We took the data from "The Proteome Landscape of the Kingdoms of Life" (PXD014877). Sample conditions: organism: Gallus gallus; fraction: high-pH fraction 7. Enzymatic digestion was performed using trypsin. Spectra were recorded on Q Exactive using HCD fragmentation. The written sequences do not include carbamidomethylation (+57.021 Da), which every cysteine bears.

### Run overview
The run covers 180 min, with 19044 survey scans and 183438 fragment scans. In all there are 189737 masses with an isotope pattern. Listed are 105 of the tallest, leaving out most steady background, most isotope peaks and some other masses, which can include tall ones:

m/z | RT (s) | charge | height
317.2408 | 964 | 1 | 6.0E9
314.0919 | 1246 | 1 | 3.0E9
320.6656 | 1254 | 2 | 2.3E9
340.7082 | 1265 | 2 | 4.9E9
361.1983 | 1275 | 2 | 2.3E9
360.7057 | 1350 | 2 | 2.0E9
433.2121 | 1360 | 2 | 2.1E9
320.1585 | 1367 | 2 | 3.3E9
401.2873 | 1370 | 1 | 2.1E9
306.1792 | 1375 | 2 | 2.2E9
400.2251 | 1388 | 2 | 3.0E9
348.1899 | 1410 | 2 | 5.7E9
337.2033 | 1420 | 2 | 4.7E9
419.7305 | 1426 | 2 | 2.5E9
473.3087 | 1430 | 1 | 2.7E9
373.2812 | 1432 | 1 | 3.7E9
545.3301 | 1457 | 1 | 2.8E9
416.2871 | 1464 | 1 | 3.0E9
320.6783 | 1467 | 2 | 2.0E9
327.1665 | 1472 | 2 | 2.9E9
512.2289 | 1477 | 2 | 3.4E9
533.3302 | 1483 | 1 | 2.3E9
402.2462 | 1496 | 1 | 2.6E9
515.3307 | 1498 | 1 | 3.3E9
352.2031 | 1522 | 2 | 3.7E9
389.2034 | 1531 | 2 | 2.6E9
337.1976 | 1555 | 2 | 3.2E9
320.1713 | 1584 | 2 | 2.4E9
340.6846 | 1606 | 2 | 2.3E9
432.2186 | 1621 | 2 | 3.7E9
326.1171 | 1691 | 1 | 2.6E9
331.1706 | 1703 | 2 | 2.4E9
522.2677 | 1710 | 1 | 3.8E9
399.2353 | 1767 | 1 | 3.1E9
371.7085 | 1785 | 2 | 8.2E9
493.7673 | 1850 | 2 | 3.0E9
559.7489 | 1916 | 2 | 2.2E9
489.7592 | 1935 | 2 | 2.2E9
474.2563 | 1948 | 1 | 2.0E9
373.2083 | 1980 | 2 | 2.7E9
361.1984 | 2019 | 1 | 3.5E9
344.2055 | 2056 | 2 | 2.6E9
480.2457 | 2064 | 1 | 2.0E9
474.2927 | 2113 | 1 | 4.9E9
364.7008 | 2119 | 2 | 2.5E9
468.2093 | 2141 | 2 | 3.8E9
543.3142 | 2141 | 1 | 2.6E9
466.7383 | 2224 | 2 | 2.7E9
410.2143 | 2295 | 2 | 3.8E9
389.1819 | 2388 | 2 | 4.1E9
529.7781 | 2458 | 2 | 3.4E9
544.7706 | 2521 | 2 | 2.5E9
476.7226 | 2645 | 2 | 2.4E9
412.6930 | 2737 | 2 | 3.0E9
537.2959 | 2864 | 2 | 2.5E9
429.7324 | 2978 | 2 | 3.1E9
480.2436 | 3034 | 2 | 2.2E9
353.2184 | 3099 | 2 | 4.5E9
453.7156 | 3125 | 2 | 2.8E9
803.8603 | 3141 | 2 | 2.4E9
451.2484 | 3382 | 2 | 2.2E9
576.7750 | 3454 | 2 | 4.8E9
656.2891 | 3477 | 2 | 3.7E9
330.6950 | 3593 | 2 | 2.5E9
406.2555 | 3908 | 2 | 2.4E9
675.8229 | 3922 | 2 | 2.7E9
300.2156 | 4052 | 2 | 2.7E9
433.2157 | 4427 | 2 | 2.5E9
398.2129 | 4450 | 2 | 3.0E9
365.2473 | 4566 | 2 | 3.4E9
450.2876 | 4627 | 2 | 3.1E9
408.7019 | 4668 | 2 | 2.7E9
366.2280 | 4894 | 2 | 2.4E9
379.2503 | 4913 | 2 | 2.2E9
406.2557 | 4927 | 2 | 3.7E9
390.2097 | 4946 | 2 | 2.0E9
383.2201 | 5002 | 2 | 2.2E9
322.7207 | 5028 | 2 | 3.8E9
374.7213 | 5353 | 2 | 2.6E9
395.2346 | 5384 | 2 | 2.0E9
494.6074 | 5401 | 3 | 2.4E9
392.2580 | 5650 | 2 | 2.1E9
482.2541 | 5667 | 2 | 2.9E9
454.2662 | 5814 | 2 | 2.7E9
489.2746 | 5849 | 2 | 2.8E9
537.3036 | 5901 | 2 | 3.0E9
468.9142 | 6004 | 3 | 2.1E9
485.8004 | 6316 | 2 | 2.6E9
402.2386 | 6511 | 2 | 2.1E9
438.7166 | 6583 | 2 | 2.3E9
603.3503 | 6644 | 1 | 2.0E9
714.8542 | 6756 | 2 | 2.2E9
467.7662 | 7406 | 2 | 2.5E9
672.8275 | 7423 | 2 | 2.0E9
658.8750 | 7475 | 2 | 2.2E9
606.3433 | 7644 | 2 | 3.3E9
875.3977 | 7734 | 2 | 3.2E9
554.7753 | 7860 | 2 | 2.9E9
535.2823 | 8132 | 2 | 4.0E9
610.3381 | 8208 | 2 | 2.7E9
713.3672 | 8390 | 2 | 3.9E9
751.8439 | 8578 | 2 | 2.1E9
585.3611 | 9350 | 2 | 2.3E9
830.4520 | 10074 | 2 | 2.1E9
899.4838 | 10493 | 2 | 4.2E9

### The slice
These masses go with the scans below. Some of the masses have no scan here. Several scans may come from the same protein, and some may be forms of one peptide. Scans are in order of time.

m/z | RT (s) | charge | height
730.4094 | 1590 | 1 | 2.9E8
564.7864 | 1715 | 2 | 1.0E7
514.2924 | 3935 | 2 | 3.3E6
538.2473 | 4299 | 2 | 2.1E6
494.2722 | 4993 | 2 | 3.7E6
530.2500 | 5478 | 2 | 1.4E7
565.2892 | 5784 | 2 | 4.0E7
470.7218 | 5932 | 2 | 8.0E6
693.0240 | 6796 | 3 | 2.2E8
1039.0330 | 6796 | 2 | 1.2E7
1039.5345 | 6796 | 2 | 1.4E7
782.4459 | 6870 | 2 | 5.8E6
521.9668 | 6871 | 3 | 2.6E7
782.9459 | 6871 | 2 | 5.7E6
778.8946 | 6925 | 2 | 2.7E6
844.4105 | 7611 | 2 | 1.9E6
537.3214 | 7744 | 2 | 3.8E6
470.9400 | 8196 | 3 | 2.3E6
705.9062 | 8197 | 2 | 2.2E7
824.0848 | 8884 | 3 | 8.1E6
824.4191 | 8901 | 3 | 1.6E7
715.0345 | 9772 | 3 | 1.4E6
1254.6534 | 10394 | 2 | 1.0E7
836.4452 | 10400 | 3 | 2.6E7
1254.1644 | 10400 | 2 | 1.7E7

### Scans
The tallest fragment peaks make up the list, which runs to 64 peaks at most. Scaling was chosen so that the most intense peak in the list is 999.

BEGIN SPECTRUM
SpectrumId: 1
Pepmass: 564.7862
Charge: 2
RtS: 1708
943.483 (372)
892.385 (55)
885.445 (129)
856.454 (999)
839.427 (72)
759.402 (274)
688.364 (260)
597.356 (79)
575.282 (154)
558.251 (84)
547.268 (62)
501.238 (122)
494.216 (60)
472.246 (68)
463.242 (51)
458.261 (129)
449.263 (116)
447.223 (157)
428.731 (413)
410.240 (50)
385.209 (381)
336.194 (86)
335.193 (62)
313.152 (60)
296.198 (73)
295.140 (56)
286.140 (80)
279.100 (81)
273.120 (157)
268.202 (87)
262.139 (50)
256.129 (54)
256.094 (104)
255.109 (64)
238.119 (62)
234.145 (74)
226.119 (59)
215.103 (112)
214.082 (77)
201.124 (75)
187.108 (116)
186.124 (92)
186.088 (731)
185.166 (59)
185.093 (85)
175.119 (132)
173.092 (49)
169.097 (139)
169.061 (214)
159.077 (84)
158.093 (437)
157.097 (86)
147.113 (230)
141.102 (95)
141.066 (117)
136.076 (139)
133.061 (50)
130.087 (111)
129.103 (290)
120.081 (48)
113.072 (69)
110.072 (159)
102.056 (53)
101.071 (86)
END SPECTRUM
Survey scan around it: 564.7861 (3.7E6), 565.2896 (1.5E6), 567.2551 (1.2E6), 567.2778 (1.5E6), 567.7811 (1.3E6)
Annotated peaks: {"147.113": "y1", "447.223": "y4", "575.282": "y5", "688.364": "y6", "759.402": "y7", "856.454": "y8", "428.731": "y8 2+", "943.483": "y9", "472.246": "y9 2+", "186.088": "b2", "273.120": "b3", "129.103": "y1-H2O", "130.087": "y1-NH3", "558.251": "y5-NH3", "839.427": "y8-NH3", "463.242": "y9-H2O 2+", "169.061": "b2-NH3", "255.109": "b3-H2O", "256.094": "b3-NH3", "158.093": "a2", "141.066": "int. AS-H2O", "141.102": "int. PA-CO", "157.097": "int. SP-CO", "159.077": "int. AS", "169.097": "int. PA", "185.093": "int. SP", "238.119": "int. ASP-H2O", "256.129": "int. ASP", "410.240": "int. PALQ", "101.071": "imm Q", "102.056": "imm E"}
Candidate sequences:
- NASPALQNGEK: 99%
Source protein: 1-phosphatidylinositol 3-phosphate 5-kinase (PIKFYVE, A0A8V0ZMK1)

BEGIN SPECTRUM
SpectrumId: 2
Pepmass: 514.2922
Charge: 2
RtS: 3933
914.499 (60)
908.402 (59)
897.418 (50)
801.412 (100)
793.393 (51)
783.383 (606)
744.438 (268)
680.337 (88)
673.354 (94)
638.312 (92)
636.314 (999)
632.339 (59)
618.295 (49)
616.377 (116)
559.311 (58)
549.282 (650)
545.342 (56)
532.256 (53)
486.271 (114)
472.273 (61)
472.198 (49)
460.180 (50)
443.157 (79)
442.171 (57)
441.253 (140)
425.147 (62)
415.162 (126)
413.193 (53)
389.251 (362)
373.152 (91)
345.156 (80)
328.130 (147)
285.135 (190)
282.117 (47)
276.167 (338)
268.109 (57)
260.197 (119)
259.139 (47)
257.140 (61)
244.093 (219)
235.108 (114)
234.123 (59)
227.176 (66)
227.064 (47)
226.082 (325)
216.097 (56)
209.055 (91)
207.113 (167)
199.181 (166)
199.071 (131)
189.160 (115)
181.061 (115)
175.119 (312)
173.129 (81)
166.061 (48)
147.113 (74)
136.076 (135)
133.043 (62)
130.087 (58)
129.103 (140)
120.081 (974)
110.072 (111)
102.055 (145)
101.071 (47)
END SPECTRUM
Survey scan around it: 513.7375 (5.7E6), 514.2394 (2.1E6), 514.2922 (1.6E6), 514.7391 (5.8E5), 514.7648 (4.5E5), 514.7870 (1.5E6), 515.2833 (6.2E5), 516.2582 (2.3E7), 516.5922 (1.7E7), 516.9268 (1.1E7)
Annotated peaks: {"147.113": "y1", "260.197": "y2", "472.273": "y4", "559.311": "y5", "673.354": "y6", "801.412": "y7", "914.499": "y8", "227.176": "b2", "129.103": "y1-H2O", "130.087": "y1-NH3", "199.181": "a2", "101.071": "imm Q"}
Candidate sequences:
- LLQNSPDLK: 90%
Source protein: Probable F-box protein At1g60180 (At1g60180, O80741, Arabidopsis thaliana)

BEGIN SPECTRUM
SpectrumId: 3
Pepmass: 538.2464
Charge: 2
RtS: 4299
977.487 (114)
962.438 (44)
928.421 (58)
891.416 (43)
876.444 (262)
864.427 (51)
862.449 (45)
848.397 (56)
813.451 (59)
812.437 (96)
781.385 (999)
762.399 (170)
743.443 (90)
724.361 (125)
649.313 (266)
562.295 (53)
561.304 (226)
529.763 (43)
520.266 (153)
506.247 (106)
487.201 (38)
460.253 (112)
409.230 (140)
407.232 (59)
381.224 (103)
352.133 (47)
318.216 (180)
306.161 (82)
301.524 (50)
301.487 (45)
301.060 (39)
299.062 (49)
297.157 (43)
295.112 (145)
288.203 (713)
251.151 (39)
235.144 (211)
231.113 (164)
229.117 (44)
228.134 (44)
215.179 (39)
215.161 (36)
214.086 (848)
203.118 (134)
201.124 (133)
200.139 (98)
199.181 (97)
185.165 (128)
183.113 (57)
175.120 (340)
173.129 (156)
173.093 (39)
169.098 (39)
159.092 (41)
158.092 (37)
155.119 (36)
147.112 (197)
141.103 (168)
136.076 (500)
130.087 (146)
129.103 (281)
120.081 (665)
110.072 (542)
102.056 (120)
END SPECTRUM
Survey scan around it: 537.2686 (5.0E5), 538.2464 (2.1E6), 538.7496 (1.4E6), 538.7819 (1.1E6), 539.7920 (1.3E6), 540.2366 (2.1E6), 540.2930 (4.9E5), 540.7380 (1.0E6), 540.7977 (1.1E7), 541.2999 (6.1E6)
Annotated peaks: {"175.120": "y1", "288.203": "y2", "460.253": "y4", "561.304": "y5", "724.361": "y6", "781.385": "y7", "928.421": "y8", "295.112": "b2", "352.133": "b3", "158.092": "y1-NH3", "864.427": "y8-CH4SO", "231.113": "b2-CH4SO", "506.247": "parent-CH4SO 2+", "120.081": "imm F", "136.076": "imm Y"}
Candidate sequences:
- FM(+15.99)GYTGDLR: 99%
Source protein: 1-phosphatidylinositol 3-phosphate 5-kinase (PIKFYVE, A0A8V0ZMK1)

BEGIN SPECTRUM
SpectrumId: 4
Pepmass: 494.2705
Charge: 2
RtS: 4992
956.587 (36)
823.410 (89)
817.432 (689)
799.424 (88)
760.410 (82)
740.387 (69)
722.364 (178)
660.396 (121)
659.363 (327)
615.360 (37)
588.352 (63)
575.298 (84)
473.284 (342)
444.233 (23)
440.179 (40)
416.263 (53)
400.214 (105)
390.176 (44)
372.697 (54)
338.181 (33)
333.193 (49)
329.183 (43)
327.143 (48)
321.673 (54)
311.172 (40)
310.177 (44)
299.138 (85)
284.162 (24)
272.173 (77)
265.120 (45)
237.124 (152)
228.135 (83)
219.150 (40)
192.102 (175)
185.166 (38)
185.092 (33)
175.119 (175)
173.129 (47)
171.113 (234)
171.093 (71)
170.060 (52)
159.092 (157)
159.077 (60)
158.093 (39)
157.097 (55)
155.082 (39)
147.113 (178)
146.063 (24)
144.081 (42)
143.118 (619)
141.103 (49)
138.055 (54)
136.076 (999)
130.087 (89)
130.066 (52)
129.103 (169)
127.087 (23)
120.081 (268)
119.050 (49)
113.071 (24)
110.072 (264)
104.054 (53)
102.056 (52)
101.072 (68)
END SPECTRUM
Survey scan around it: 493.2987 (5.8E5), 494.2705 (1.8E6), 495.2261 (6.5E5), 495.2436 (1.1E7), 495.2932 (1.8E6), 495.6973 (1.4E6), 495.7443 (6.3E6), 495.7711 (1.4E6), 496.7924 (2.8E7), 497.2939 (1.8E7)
Annotated peaks: {"175.119": "y1", "416.263": "y4", "473.284": "y5", "659.363": "y6", "760.410": "y7", "817.432": "y8", "171.113": "b2", "228.135": "b3", "329.183": "b4", "158.093": "y1-NH3", "321.673": "y6-NH3 2+", "799.424": "y8-H2O", "400.214": "y8-H2O 2+", "311.172": "b4-H2O", "143.118": "a2", "129.103": "int. VG-CO", "157.097": "int. VG", "159.077": "int. GT", "159.092": "imm W"}
Candidate sequences:
- AVGTWGGALR: 99%
Source protein: Mevalonate kinase (MVK, A0A8V0ZEQ7)

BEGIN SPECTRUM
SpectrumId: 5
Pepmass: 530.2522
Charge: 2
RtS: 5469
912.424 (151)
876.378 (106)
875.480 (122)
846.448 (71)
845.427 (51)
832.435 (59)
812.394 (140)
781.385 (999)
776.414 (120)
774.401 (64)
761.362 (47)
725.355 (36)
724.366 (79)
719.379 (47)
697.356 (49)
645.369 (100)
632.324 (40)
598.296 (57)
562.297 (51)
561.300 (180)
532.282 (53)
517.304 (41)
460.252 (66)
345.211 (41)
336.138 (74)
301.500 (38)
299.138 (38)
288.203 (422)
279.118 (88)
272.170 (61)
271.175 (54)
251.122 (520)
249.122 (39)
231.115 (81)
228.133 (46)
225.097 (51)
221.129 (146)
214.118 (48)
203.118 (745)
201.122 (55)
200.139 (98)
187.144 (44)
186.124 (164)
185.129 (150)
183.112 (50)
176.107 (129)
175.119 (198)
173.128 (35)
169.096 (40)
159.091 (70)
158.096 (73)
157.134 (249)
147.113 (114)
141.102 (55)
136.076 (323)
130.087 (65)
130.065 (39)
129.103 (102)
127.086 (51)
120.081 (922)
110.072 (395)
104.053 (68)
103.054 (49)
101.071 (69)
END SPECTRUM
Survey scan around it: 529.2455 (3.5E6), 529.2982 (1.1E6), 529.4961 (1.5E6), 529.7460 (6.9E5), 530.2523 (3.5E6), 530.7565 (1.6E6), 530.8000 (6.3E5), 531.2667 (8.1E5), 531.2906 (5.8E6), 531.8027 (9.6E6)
Against scan 3, this peptide measures about 15.99 Da lighter. The peaks in common include that scan's y1, y2, y4, y5, y6 and y7. Shifted by that mass: that scan's b2 to 279.118, b3 to 336.138, y8 to 912.424.
Annotated peaks: {"175.119": "y1", "288.203": "y2", "460.252": "y4", "561.300": "y5", "724.366": "y6", "781.385": "y7", "912.424": "y8", "279.118": "b2", "336.138": "b3", "271.175": "y2-NH3", "251.122": "a2", "104.053": "imm M", "120.081": "imm F", "136.076": "imm Y"}
Candidate sequences:
- FMGYTGDLR: 99%
Source protein: 1-phosphatidylinositol 3-phosphate 5-kinase (PIKFYVE, A0A8V0ZMK1)

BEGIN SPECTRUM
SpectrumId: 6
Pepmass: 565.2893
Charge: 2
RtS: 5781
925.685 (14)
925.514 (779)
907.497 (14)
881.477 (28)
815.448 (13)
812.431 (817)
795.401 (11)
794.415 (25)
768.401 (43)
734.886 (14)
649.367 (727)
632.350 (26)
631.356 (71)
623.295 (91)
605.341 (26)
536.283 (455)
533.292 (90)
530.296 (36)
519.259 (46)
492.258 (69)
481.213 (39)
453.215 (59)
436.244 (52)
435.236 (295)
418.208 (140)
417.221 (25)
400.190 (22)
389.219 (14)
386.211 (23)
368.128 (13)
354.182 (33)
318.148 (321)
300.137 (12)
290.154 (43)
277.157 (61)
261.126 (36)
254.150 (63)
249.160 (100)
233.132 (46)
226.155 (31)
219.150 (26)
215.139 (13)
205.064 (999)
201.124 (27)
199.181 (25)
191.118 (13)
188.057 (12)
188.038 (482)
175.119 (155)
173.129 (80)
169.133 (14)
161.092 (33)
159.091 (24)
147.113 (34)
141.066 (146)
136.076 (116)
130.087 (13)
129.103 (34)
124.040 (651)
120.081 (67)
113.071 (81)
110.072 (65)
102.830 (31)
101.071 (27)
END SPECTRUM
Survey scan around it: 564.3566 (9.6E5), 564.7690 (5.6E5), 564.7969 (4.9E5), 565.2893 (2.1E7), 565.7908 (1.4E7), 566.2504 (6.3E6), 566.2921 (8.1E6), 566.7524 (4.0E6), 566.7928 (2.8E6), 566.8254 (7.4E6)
Annotated peaks: {"175.119": "y1", "435.236": "y3", "536.283": "y4", "649.367": "y5", "812.431": "y6", "925.514": "y7", "205.064": "b2", "318.148": "b3", "481.213": "b4", "418.208": "y3-NH3", "519.259": "y4-NH3", "631.356": "y5-H2O", "794.415": "y6-H2O", "795.401": "y6-NH3", "907.497": "y7-H2O", "141.066": "b2-CH4SO", "254.150": "b3-CH4SO", "300.137": "b3-H2O", "530.296": "b5-CH4SO", "290.154": "a3", "453.215": "a4", "533.292": "parent-CH4SO 2+", "215.139": "int. LT", "233.132": "int. M(+15.99)L-CO", "249.160": "int. LY-CO", "261.126": "int. M(+15.99)L", "277.157": "int. LY", "136.076": "imm Y"}
Candidate sequences:
- GM(+15.99)LYLTPYR: 99%
Source protein: WBP2 N-terminal like (WBP2NL, A0A8V0Y7N0)

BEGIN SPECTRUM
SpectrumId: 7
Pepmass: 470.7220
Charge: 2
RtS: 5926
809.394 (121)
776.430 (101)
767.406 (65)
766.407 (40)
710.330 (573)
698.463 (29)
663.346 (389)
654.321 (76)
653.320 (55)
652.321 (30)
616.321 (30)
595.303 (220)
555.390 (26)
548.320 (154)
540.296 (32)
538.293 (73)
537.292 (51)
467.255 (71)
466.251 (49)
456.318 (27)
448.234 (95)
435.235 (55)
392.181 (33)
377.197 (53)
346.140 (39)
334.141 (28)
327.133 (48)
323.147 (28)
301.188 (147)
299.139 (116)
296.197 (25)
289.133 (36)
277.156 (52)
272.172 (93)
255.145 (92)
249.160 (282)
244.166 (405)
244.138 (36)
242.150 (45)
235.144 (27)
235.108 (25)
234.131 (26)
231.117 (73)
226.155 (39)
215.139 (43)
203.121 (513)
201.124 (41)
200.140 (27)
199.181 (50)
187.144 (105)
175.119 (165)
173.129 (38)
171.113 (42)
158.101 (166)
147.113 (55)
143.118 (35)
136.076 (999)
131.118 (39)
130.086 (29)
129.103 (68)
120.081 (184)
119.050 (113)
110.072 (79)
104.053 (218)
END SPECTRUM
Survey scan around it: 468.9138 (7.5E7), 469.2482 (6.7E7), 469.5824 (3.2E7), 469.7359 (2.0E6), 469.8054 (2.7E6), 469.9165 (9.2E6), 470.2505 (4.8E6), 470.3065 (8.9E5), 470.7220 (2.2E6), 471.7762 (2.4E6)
Annotated peaks: {"175.119": "y1", "377.197": "y3", "448.234": "y4", "595.303": "y5", "710.330": "y6", "809.394": "y7", "231.117": "b2", "346.140": "b3", "289.133": "y2-NH3", "203.121": "a2", "334.141": "int. DFA", "104.053": "imm M", "120.081": "imm F"}
Candidate sequences:
- MVDFAAMR: 99%
Source protein: Iron-responsive element-binding protein 2 (IREB2, Q5ZLQ4)

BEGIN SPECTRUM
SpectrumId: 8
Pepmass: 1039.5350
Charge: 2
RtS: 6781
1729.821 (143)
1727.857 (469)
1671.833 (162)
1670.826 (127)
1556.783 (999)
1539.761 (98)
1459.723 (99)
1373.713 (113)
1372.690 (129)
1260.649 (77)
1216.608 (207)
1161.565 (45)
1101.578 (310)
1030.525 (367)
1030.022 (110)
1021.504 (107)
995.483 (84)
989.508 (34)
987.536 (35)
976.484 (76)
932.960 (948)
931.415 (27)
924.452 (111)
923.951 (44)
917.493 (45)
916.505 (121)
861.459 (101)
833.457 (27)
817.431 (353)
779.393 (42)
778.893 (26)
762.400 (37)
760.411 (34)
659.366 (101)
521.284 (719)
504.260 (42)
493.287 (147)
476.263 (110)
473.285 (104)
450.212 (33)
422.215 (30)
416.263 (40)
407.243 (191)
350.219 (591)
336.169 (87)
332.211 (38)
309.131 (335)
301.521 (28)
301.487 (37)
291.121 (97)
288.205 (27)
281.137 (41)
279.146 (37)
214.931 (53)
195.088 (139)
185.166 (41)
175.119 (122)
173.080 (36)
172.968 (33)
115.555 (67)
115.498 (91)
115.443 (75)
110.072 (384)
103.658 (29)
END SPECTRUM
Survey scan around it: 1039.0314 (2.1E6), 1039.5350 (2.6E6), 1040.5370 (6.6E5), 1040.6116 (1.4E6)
Annotated peaks: {"175.119": "y1", "288.205": "y2", "416.263": "y4", "473.285": "y5", "659.366": "y6", "760.411": "y7", "817.431": "y8", "916.505": "y9", "987.536": "y10", "1101.578": "y11", "1216.608": "y12", "1372.690": "y14", "1459.723": "y15", "1556.783": "y16", "778.893": "y16 2+", "1670.826": "y17", "1727.857": "y18", "932.960": "y19 2+", "989.508": "y20 2+", "350.219": "b3", "407.243": "b4", "521.284": "b5", "762.400": "b8", "861.459": "b9", "976.484": "b10", "1161.565": "b12", "1260.649": "b13", "1539.761": "y16-NH3", "923.951": "y19-H2O 2+", "924.452": "y19-NH3 2+", "332.211": "b3-H2O", "504.260": "b5-NH3", "185.166": "a2", "493.287": "a5", "1030.022": "parent-H2O 2+", "1030.525": "parent-NH3 2+", "195.088": "int. HG", "309.131": "int. HGN", "422.215": "int. IHGN", "110.072": "imm H", "779.393": "y16 2+ M+1", "1671.833": "y17 M+1"}
Candidate sequences:
- VIHGNPSGVDNAVGTWGGALR picked at isotope +1: 99%
Source protein: Mevalonate kinase (MVK, A0A8V0ZEQ7)

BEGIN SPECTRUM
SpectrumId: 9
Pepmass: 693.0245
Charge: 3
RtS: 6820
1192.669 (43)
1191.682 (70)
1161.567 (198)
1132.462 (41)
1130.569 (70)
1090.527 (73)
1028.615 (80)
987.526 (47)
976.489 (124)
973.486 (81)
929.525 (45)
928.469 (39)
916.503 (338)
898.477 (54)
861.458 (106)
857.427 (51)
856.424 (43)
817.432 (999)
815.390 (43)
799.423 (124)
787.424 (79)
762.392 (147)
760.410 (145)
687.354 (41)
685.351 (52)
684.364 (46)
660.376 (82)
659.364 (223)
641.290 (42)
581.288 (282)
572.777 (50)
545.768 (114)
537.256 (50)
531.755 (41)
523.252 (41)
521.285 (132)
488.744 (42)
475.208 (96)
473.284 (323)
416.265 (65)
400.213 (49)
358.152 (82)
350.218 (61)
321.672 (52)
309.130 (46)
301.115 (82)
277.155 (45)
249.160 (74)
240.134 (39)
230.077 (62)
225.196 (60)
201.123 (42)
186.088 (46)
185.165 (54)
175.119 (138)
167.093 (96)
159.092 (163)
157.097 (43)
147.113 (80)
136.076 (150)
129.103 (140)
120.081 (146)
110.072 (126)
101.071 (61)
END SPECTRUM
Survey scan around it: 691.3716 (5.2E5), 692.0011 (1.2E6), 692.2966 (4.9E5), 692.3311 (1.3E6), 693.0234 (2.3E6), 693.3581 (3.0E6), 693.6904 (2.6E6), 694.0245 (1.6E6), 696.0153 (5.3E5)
Against scan 4, the neutral mass is about 1089.53 Da heavier. The peaks in common include scan 4's y1, y4, y5, y6, y7 and y8.
Annotated peaks: {"175.119": "y1", "416.265": "y4", "473.284": "y5", "659.364": "y6", "760.410": "y7", "817.432": "y8", "916.503": "y9", "350.218": "b3", "521.285": "b5", "762.392": "b8", "861.458": "b9", "976.489": "b10", "488.744": "b10 2+", "1090.527": "b11", "545.768": "b11 2+", "1161.567": "b12", "581.288": "b12 2+", "321.672": "y6-NH3 2+", "799.423": "y8-H2O", "400.213": "y8-H2O 2+", "537.256": "b11-NH3 2+", "572.777": "b12-NH3 2+", "185.165": "a2", "687.354": "parent-NH3 3+", "129.103": "int. GV-CO", "157.097": "int. GV", "186.088": "int. NA", "230.077": "int. DN", "301.115": "int. DNA", "309.130": "int. HGN", "110.072": "imm H", "159.092": "imm W"}
Candidate sequences:
- VIHGNPSGVDNAVGTWGGALR: 99%
Source protein: Mevalonate kinase (MVK, A0A8V0ZEQ7)

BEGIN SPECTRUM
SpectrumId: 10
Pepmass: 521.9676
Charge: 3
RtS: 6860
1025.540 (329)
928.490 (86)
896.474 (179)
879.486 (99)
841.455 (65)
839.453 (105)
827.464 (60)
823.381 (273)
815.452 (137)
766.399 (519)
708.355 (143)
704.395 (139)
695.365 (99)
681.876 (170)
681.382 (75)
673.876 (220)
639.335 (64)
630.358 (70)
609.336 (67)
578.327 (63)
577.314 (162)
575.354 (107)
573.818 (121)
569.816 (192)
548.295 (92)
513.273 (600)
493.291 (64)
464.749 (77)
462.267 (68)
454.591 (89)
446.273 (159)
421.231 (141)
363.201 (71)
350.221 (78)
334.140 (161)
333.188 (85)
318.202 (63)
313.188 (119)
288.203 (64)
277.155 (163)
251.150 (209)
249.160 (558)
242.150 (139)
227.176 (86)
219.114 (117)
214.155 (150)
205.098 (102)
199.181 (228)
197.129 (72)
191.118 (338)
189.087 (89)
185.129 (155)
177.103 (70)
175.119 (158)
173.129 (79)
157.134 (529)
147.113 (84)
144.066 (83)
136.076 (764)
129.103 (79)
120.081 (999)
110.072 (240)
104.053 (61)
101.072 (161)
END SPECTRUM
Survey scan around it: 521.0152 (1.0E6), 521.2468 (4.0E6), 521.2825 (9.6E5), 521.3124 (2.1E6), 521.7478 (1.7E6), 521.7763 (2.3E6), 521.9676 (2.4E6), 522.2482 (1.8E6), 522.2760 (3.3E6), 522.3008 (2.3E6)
Annotated peaks: {"175.119": "y1", "363.201": "y3", "462.267": "y4", "575.354": "y5", "704.395": "y6", "841.455": "y7", "421.231": "y7 2+", "928.490": "y8", "464.749": "y8 2+", "1025.540": "y9", "513.273": "y9 2+", "569.816": "y10 2+", "185.129": "b2", "313.188": "b3", "681.382": "y12-H2O 2+", "681.876": "y12-NH3 2+", "157.134": "a2", "101.072": "imm Q", "110.072": "imm H"}
Candidate sequences:
- AIQILPSHELVSTR: 99%
Source protein: 1-phosphatidylinositol 3-phosphate 5-kinase (PIKFYVE, A0A8V0ZMK1)

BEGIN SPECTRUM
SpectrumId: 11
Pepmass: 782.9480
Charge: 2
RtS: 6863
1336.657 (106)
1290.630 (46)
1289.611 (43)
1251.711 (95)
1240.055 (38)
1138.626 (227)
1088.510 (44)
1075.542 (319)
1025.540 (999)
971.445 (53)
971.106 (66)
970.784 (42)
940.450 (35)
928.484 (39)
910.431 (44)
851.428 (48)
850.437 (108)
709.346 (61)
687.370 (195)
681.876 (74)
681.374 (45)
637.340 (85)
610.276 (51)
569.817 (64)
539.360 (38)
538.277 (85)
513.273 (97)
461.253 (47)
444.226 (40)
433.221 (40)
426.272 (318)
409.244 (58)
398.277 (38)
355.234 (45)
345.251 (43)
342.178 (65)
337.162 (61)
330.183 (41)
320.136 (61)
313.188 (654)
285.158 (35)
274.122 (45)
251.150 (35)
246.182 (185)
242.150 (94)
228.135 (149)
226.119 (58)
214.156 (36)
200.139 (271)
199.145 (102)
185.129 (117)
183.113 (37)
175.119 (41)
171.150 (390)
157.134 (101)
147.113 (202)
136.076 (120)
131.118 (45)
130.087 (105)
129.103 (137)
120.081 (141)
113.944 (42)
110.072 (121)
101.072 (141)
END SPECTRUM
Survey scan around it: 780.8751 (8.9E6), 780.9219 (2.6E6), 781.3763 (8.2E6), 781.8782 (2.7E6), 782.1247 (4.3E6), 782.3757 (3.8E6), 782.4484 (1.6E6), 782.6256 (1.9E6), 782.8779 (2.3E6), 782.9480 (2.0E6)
Annotated peaks: {"175.119": "y1", "928.484": "y8", "1025.540": "y9", "513.273": "y9 2+", "1138.626": "y10", "569.817": "y10 2+", "1251.711": "y11", "185.129": "b2", "313.188": "b3", "426.272": "b4", "539.360": "b5", "687.370": "y6-NH3", "681.876": "y12-NH3 2+", "409.244": "b4-NH3", "157.134": "a2", "398.277": "a4", "214.156": "int. IQ-CO", "242.150": "int. IQ", "355.234": "int. IQI", "101.072": "imm Q", "110.072": "imm H"}
Candidate sequences:
- AIQILPSHELVSTR picked at isotope +1: 90%
Source protein: 1-phosphatidylinositol 3-phosphate 5-kinase (PIKFYVE, A0A8V0ZMK1)

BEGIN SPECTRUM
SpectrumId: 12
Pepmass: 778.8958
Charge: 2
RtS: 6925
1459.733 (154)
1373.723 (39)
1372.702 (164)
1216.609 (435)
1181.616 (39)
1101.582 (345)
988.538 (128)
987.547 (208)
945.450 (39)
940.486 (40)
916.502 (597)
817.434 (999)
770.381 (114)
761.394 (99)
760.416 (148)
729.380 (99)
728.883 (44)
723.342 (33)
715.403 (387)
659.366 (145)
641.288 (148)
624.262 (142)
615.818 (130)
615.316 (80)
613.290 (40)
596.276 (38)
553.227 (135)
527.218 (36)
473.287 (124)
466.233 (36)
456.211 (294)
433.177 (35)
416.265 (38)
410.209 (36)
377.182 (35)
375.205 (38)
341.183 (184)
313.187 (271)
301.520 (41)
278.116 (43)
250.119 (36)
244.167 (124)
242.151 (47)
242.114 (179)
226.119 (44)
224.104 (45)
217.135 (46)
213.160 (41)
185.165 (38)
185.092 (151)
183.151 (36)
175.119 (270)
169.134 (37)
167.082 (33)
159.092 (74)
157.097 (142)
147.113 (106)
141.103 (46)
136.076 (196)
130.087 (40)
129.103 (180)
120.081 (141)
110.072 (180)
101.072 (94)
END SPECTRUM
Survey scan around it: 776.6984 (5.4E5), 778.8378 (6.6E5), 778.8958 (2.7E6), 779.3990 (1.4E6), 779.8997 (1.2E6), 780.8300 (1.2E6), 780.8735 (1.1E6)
Compared with scan 9, this peptide measures about 520.27 Da lighter. Recurring here: scan 9's y1, y4, y5, y6, y7, y8 and y9. Shifted by that mass: scan 9's b8 to 242.114 (b3 here), b9 to 341.183 (b4 here), b10 to 456.211 (b5 here), b12 to 641.288 (b7 here).
Annotated peaks: {"175.119": "y1", "416.265": "y4", "473.287": "y5", "659.366": "y6", "760.416": "y7", "817.434": "y8", "916.502": "y9", "987.547": "y10", "1101.582": "y11", "1216.609": "y12", "1372.702": "y14", "1459.733": "y15", "185.092": "b2", "242.114": "b3", "341.183": "b4", "456.211": "b5", "641.288": "b7", "167.082": "b2-H2O", "224.104": "b3-H2O", "553.227": "b6-NH3", "624.262": "b7-NH3", "157.097": "a2", "313.187": "a4", "770.381": "parent-NH3 2+", "242.151": "int. GAL", "159.092": "imm W"}
Candidate sequences:
- PSGVDNAVGTWGGALR: 99%
Source protein: Mevalonate kinase (MVK, A0A8V0ZEQ7)

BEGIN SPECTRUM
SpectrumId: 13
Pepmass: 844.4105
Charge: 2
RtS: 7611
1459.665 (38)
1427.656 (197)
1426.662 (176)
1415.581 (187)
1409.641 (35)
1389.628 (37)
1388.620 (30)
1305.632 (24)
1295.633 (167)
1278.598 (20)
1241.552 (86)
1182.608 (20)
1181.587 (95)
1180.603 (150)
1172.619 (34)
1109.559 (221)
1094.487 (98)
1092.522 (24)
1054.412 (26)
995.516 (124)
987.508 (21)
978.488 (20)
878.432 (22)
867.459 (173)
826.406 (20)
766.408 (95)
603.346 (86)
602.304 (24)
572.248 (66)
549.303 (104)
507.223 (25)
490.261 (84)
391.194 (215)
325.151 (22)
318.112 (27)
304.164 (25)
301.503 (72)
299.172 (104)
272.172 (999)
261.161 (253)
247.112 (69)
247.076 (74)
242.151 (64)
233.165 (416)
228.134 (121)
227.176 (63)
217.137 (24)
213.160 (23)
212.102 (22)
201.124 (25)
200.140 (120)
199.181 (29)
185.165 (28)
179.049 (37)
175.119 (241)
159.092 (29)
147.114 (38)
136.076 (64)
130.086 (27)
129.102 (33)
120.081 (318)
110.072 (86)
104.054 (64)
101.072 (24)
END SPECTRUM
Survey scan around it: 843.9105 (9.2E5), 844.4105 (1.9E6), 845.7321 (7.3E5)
Annotated peaks: none made
Candidate sequences: not identified

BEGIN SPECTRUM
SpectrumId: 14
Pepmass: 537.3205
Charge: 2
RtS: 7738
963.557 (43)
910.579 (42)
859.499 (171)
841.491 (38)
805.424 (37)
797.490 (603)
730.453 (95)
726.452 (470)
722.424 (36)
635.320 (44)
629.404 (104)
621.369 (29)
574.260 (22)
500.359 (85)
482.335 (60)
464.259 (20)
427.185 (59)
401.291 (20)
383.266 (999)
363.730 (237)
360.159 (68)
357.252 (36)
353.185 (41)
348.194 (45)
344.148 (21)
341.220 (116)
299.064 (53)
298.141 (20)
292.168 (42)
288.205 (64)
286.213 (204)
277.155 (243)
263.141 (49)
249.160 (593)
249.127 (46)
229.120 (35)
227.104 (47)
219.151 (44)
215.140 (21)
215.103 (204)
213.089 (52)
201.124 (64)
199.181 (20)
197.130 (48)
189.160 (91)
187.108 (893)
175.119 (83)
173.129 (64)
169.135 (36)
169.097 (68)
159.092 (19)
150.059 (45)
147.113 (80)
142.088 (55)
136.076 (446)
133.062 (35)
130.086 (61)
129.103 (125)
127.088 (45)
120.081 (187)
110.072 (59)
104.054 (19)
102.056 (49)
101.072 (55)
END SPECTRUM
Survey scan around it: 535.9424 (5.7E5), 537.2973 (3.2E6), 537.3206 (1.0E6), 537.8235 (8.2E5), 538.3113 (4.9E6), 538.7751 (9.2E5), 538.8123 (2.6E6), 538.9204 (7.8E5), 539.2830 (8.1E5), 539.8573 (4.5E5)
Annotated peaks: {"175.119": "y1", "288.205": "y2", "401.291": "y3", "500.359": "y4", "629.404": "y5", "726.452": "y6", "363.730": "y6 2+", "797.490": "y7", "910.579": "y8", "277.155": "b2", "348.194": "b3", "249.160": "a2", "298.141": "int. APE", "102.056": "imm E", "136.076": "imm Y"}
Candidate sequences:
- YIAPEVILR: 90%
Source protein: Microtubule-associated serine/threonine-protein kinase 4 (MAST4, O15021, Homo sapiens) (or a close relative)

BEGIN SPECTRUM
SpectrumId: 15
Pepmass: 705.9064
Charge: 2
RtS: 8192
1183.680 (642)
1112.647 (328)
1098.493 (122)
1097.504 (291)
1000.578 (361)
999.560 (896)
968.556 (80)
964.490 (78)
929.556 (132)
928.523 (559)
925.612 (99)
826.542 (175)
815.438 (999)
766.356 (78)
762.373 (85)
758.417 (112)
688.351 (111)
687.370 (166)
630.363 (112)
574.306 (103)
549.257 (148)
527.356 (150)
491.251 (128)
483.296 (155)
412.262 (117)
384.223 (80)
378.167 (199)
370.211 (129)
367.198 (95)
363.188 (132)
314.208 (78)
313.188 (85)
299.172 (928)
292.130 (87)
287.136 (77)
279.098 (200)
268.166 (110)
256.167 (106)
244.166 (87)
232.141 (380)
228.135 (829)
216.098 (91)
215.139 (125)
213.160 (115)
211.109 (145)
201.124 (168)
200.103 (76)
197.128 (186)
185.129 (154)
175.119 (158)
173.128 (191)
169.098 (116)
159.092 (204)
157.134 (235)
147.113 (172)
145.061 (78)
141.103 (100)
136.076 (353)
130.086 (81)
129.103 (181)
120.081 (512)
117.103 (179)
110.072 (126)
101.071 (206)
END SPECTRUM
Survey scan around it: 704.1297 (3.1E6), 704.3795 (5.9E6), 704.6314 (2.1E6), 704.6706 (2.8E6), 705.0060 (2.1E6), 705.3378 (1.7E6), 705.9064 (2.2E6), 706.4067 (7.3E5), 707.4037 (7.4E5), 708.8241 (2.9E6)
Annotated peaks: {"175.119": "y1", "232.141": "y2", "630.363": "y6", "758.417": "y7", "815.438": "y8", "928.523": "y9", "999.560": "y10", "1112.647": "y11", "1183.680": "y12", "228.135": "b2", "299.172": "b3", "483.296": "b5", "211.109": "b2-NH3", "157.134": "int. AI-CO", "185.129": "int. AI", "200.103": "int. QA", "213.160": "int. LV", "256.167": "int. AIA", "313.188": "int. QAI", "370.211": "int. AIGQ", "384.223": "int. QAIA", "101.071": "imm Q"}
Candidate sequences:
- VQAIAIGQALVDGR: 99%
Source protein: 1-phosphatidylinositol 3-phosphate 5-kinase (PIKFYVE, A0A8V0ZMK1)

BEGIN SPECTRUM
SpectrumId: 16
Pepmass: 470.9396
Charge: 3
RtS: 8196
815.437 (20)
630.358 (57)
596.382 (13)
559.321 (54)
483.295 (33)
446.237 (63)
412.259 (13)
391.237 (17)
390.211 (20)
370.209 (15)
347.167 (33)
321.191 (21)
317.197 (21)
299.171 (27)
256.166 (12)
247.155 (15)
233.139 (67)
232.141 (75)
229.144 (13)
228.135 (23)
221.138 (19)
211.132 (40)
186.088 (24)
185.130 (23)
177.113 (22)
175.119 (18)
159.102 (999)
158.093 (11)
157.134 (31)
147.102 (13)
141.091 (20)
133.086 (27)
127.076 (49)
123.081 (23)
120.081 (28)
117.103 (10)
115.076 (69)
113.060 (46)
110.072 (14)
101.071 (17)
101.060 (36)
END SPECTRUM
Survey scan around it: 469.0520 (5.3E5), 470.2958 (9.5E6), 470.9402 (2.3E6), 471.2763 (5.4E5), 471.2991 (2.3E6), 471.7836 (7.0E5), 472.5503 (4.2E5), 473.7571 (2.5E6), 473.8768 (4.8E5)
The same neutral mass as scan 15, in a different charge state and at about the same time. Recurring here: that scan's b2, b3, b5, y1, y2, y6 and y8.
Annotated peaks: {"175.119": "y1", "232.141": "y2", "347.167": "y3", "446.237": "y4", "559.321": "y5", "630.358": "y6", "815.437": "y8", "228.135": "b2", "299.171": "b3", "412.259": "b4", "483.295": "b5", "596.382": "b6", "158.093": "y1-NH3", "256.166": "int. AIA", "370.209": "int. AIGQ", "101.071": "imm Q"}
Candidate sequences:
- VQAIAIGQALVDGR: 99%
Source protein: 1-phosphatidylinositol 3-phosphate 5-kinase (PIKFYVE, A0A8V0ZMK1)

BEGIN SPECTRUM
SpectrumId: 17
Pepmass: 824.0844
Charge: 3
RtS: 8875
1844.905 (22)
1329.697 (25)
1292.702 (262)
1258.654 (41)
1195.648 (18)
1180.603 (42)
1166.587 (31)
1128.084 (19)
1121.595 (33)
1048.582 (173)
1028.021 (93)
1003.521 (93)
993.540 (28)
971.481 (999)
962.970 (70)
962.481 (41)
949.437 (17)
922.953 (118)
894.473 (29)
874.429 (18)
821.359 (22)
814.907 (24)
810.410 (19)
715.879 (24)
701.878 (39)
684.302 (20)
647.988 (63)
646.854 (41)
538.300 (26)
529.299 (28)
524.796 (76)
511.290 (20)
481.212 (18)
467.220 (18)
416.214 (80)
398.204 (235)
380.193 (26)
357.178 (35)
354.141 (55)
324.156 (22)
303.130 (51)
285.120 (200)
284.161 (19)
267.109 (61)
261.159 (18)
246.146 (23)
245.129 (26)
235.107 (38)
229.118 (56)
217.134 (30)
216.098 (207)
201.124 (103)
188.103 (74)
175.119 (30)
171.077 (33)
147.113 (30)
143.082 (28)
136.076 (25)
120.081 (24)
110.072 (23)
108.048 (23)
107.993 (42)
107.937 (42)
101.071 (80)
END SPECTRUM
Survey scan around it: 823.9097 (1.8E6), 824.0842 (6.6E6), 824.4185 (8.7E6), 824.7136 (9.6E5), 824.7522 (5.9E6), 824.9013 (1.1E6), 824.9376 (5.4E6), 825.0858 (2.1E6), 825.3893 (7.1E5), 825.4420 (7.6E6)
Annotated peaks: {"175.119": "y1", "538.300": "y4", "894.473": "y7", "993.540": "y8", "1121.595": "y9", "1258.654": "y10", "1329.697": "y11", "874.429": "y15 2+", "1844.905": "y16", "922.953": "y16 2+", "971.481": "y17 2+", "1028.021": "y18 2+", "1128.084": "y20 2+", "216.098": "b2", "303.130": "b3", "416.214": "b4", "529.299": "b5", "962.481": "y17-H2O 2+", "962.970": "y17-NH3 2+", "285.120": "b3-H2O", "398.204": "b4-H2O", "511.290": "b5-H2O", "188.103": "a2", "201.124": "int. SI", "324.156": "int. PPE", "101.071": "imm Q", "110.072": "imm H", "136.076": "imm Y"}
Candidate sequences:
- NTSIIPPETGMAHQVNLEYLSR: 99%
Source protein: Iron-responsive element-binding protein 2 (IREB2, Q5ZLQ4)
Likely also present: DLQPFPTTQALVYR [z=2] - b2 229.118, b3 357.178, y9 1048.582, y10 1195.648, y11 1292.702

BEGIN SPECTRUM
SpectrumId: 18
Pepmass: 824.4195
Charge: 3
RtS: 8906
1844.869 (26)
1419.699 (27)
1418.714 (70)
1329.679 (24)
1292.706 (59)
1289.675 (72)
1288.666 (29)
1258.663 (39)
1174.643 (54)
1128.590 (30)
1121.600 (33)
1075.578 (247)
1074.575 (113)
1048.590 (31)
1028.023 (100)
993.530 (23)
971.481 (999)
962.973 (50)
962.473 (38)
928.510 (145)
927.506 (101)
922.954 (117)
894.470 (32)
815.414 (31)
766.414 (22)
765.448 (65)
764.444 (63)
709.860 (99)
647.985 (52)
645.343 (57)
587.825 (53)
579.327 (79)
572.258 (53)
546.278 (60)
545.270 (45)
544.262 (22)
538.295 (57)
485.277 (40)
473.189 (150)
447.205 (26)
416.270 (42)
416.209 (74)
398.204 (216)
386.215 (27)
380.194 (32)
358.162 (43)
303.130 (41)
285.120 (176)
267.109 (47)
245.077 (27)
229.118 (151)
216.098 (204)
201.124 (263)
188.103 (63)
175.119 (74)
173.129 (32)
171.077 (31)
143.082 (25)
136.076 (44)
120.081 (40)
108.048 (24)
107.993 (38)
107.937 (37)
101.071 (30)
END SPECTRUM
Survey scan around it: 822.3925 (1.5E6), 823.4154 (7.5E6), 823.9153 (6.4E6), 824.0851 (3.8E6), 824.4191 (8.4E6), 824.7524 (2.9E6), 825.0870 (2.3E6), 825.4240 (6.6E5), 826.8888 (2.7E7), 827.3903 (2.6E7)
Annotated peaks: {"175.119": "y1", "538.295": "y4", "894.470": "y7", "993.530": "y8", "1121.600": "y9", "1258.663": "y10", "1329.679": "y11", "922.954": "y16 2+", "971.481": "y17 2+", "1028.023": "y18 2+", "216.098": "b2", "303.130": "b3", "416.209": "b4", "962.473": "y17-H2O 2+", "962.973": "y17-NH3 2+", "285.120": "b3-H2O", "398.204": "b4-H2O", "188.103": "a2", "173.129": "int. SI-CO", "201.124": "int. SI", "101.071": "imm Q", "136.076": "imm Y"}
Candidate sequences:
- NTSIIPPETGMAHQVNLEYLSR picked at isotope +1: 99%
Source protein: Iron-responsive element-binding protein 2 (IREB2, Q5ZLQ4)

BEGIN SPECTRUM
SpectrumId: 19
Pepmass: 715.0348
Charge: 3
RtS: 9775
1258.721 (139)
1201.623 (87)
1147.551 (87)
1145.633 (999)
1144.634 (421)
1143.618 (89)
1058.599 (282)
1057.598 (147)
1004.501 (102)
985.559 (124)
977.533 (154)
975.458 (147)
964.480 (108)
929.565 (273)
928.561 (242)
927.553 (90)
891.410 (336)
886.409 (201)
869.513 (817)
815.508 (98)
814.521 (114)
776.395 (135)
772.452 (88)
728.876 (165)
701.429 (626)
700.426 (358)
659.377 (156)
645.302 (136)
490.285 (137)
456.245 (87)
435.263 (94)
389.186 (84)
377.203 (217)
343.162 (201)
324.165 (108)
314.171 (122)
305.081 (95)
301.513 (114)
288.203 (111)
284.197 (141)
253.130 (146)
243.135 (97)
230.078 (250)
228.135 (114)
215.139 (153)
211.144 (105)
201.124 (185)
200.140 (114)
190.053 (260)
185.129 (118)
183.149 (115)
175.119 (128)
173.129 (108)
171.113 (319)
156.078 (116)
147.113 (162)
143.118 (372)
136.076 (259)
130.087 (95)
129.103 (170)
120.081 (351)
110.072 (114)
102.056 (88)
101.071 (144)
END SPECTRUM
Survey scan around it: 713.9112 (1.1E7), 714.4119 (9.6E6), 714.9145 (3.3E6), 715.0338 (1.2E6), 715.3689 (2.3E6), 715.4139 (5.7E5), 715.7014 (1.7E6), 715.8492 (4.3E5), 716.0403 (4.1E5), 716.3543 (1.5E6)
Annotated peaks: {"175.119": "y1", "288.203": "y2", "659.377": "y5", "772.452": "y6", "869.513": "y7", "435.263": "y7 2+", "977.533": "y17 2+", "190.053": "b1", "305.081": "b2", "645.302": "b5", "886.409": "b8", "490.285": "y8-H2O 2+", "1143.618": "y9-NH3", "389.186": "int. PYQ", "101.071": "imm Q", "102.056": "imm E", "136.076": "imm Y"}
Candidate sequences:
- (+42.01)-M(+15.99)DALRPGSPYQPIIEELR: 99%
Source protein: Iron-responsive element-binding protein 2 (IREB2, Q5ZLQ4)

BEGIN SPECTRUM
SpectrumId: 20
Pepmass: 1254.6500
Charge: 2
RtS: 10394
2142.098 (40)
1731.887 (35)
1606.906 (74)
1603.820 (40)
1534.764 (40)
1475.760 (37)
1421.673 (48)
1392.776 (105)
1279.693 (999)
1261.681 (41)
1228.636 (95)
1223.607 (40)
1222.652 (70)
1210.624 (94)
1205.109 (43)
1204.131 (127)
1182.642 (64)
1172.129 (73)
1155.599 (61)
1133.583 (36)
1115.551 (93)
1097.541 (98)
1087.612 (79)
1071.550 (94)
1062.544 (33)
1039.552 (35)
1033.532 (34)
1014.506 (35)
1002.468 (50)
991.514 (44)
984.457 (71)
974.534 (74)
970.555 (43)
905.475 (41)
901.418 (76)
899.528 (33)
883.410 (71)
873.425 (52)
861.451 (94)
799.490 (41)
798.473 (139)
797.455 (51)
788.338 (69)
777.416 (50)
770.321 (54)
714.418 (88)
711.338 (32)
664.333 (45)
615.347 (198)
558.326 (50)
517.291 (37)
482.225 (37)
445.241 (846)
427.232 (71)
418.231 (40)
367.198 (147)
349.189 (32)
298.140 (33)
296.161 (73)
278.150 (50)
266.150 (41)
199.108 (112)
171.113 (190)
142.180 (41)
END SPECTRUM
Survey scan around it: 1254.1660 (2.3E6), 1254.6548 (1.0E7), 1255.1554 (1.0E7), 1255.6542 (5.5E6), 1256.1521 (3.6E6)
Annotated peaks: {"418.231": "y4", "517.291": "y5", "798.473": "y8", "899.528": "y9", "970.555": "y10", "1182.642": "y12", "1279.693": "y13", "1392.776": "y14", "1606.906": "y16", "788.338": "b10", "901.418": "b11", "1002.468": "b12", "1115.551": "b13", "1228.636": "b14", "1261.681": "y13-H2O", "770.321": "b10-H2O", "883.410": "b11-H2O", "984.457": "b12-H2O", "1097.541": "b13-H2O", "1210.624": "b14-H2O", "873.425": "a11", "482.225": "int. PPDAT"}
Candidate sequences:
- LTGAGGGGCGITLLPPDATPLAVEAAK picked at isotope +1: 90%
Source protein: Mevalonate kinase (MVK, A0A8V0ZEQ7)

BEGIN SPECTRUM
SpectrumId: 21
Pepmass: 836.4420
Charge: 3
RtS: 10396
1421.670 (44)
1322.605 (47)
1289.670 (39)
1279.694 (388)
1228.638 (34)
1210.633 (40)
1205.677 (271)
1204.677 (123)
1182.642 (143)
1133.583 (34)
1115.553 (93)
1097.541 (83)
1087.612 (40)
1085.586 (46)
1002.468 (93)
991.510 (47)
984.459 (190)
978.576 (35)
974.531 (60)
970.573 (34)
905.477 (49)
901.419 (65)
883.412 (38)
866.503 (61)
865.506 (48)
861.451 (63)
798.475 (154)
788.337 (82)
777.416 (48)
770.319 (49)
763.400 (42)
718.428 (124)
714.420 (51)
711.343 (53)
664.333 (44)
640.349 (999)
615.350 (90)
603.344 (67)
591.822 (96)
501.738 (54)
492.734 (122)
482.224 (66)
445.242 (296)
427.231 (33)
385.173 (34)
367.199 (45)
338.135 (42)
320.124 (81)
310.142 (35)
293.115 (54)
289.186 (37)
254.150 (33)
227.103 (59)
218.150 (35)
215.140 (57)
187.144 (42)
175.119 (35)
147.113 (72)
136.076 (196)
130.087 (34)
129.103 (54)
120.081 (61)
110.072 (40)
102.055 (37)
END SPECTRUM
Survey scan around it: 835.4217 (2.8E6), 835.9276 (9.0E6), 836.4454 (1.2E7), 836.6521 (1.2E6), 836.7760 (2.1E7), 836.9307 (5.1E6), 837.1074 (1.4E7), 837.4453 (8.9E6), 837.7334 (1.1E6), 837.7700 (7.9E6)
Annotated peaks: {"147.113": "y1", "218.150": "y2", "289.186": "y3", "798.475": "y8", "1085.586": "y11", "1182.642": "y12", "591.822": "y12 2+", "1279.694": "y13", "640.349": "y13 2+", "215.140": "b2", "788.337": "b10", "901.419": "b11", "1002.468": "b12", "1115.553": "b13", "1228.638": "b14", "129.103": "y1-H2O", "130.087": "y1-NH3", "254.150": "b3-H2O", "770.319": "b10-H2O", "883.412": "b11-H2O", "984.459": "b12-H2O", "1097.541": "b13-H2O", "1210.633": "b14-H2O", "187.144": "a2", "310.142": "int. PPD", "385.173": "int. PDAT", "482.224": "int. PPDAT", "102.055": "imm E"}
Candidate sequences:
- LTGAGGGGCGITLLPPDATPLAVEAAK: 99%
Source protein: Mevalonate kinase (MVK, A0A8V0ZEQ7)

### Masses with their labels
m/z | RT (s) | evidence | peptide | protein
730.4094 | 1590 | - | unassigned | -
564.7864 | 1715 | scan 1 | NASPALQNGEK | PIKFYVE
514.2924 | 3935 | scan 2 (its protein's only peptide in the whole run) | LLQNSPDLK | At1g60180 (rests on one peptide)
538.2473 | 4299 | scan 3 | FM(+15.99)GYTGDLR | PIKFYVE
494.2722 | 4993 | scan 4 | AVGTWGGALR | MVK
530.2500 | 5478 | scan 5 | FMGYTGDLR | PIKFYVE
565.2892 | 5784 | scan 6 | GM(+15.99)LYLTPYR | WBP2NL
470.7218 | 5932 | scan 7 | MVDFAAMR | IREB2
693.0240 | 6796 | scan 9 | VIHGNPSGVDNAVGTWGGALR | MVK
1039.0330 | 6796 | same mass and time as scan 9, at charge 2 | VIHGNPSGVDNAVGTWGGALR | MVK
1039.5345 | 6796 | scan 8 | VIHGNPSGVDNAVGTWGGALR picked at isotope +1 | MVK
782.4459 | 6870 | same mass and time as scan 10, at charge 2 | AIQILPSHELVSTR | PIKFYVE
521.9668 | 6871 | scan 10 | AIQILPSHELVSTR | PIKFYVE
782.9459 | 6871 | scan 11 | AIQILPSHELVSTR picked at isotope +1 | PIKFYVE
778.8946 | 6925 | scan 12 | PSGVDNAVGTWGGALR | MVK
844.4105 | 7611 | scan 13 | unassigned | -
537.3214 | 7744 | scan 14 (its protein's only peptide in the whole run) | YIAPEVILR | MAST4 (or a close relative) (rests on one peptide)
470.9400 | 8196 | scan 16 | VQAIAIGQALVDGR | PIKFYVE
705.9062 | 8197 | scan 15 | VQAIAIGQALVDGR | PIKFYVE
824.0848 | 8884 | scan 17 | NTSIIPPETGMAHQVNLEYLSR | IREB2
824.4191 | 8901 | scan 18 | NTSIIPPETGMAHQVNLEYLSR picked at isotope +1 | IREB2
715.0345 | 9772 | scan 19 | (+42.01)-M(+15.99)DALRPGSPYQPIIEELR | IREB2
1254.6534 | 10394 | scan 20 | LTGAGGGGCGITLLPPDATPLAVEAAK picked at isotope +1 | MVK
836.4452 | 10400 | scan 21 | LTGAGGGGCGITLLPPDATPLAVEAAK | MVK
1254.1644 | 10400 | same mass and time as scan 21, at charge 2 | LTGAGGGGCGITLLPPDATPLAVEAAK | MVK

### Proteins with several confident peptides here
- Scans 1, 3, 5, 10, 11, 15 and 16: 4 peptides of 1-phosphatidylinositol 3-phosphate 5-kinase (PIKFYVE, A0A8V0ZMK1). These scans cover residues 224-232, 428-441, 1159-1172 and 1581-1591 of its 2132 residues.
- Scans 4, 8, 9, 12, 20 and 21: 4 peptides of Mevalonate kinase (MVK, A0A8V0ZEQ7). These scans cover residues 206-226 and 342-368 of its 407 residues.
- Scans 7, 17, 18 and 19: 3 peptides of Iron-responsive element-binding protein 2 (IREB2, Q5ZLQ4). These scans cover residues 1-18, 97-104 and 243-264 of its 965 residues.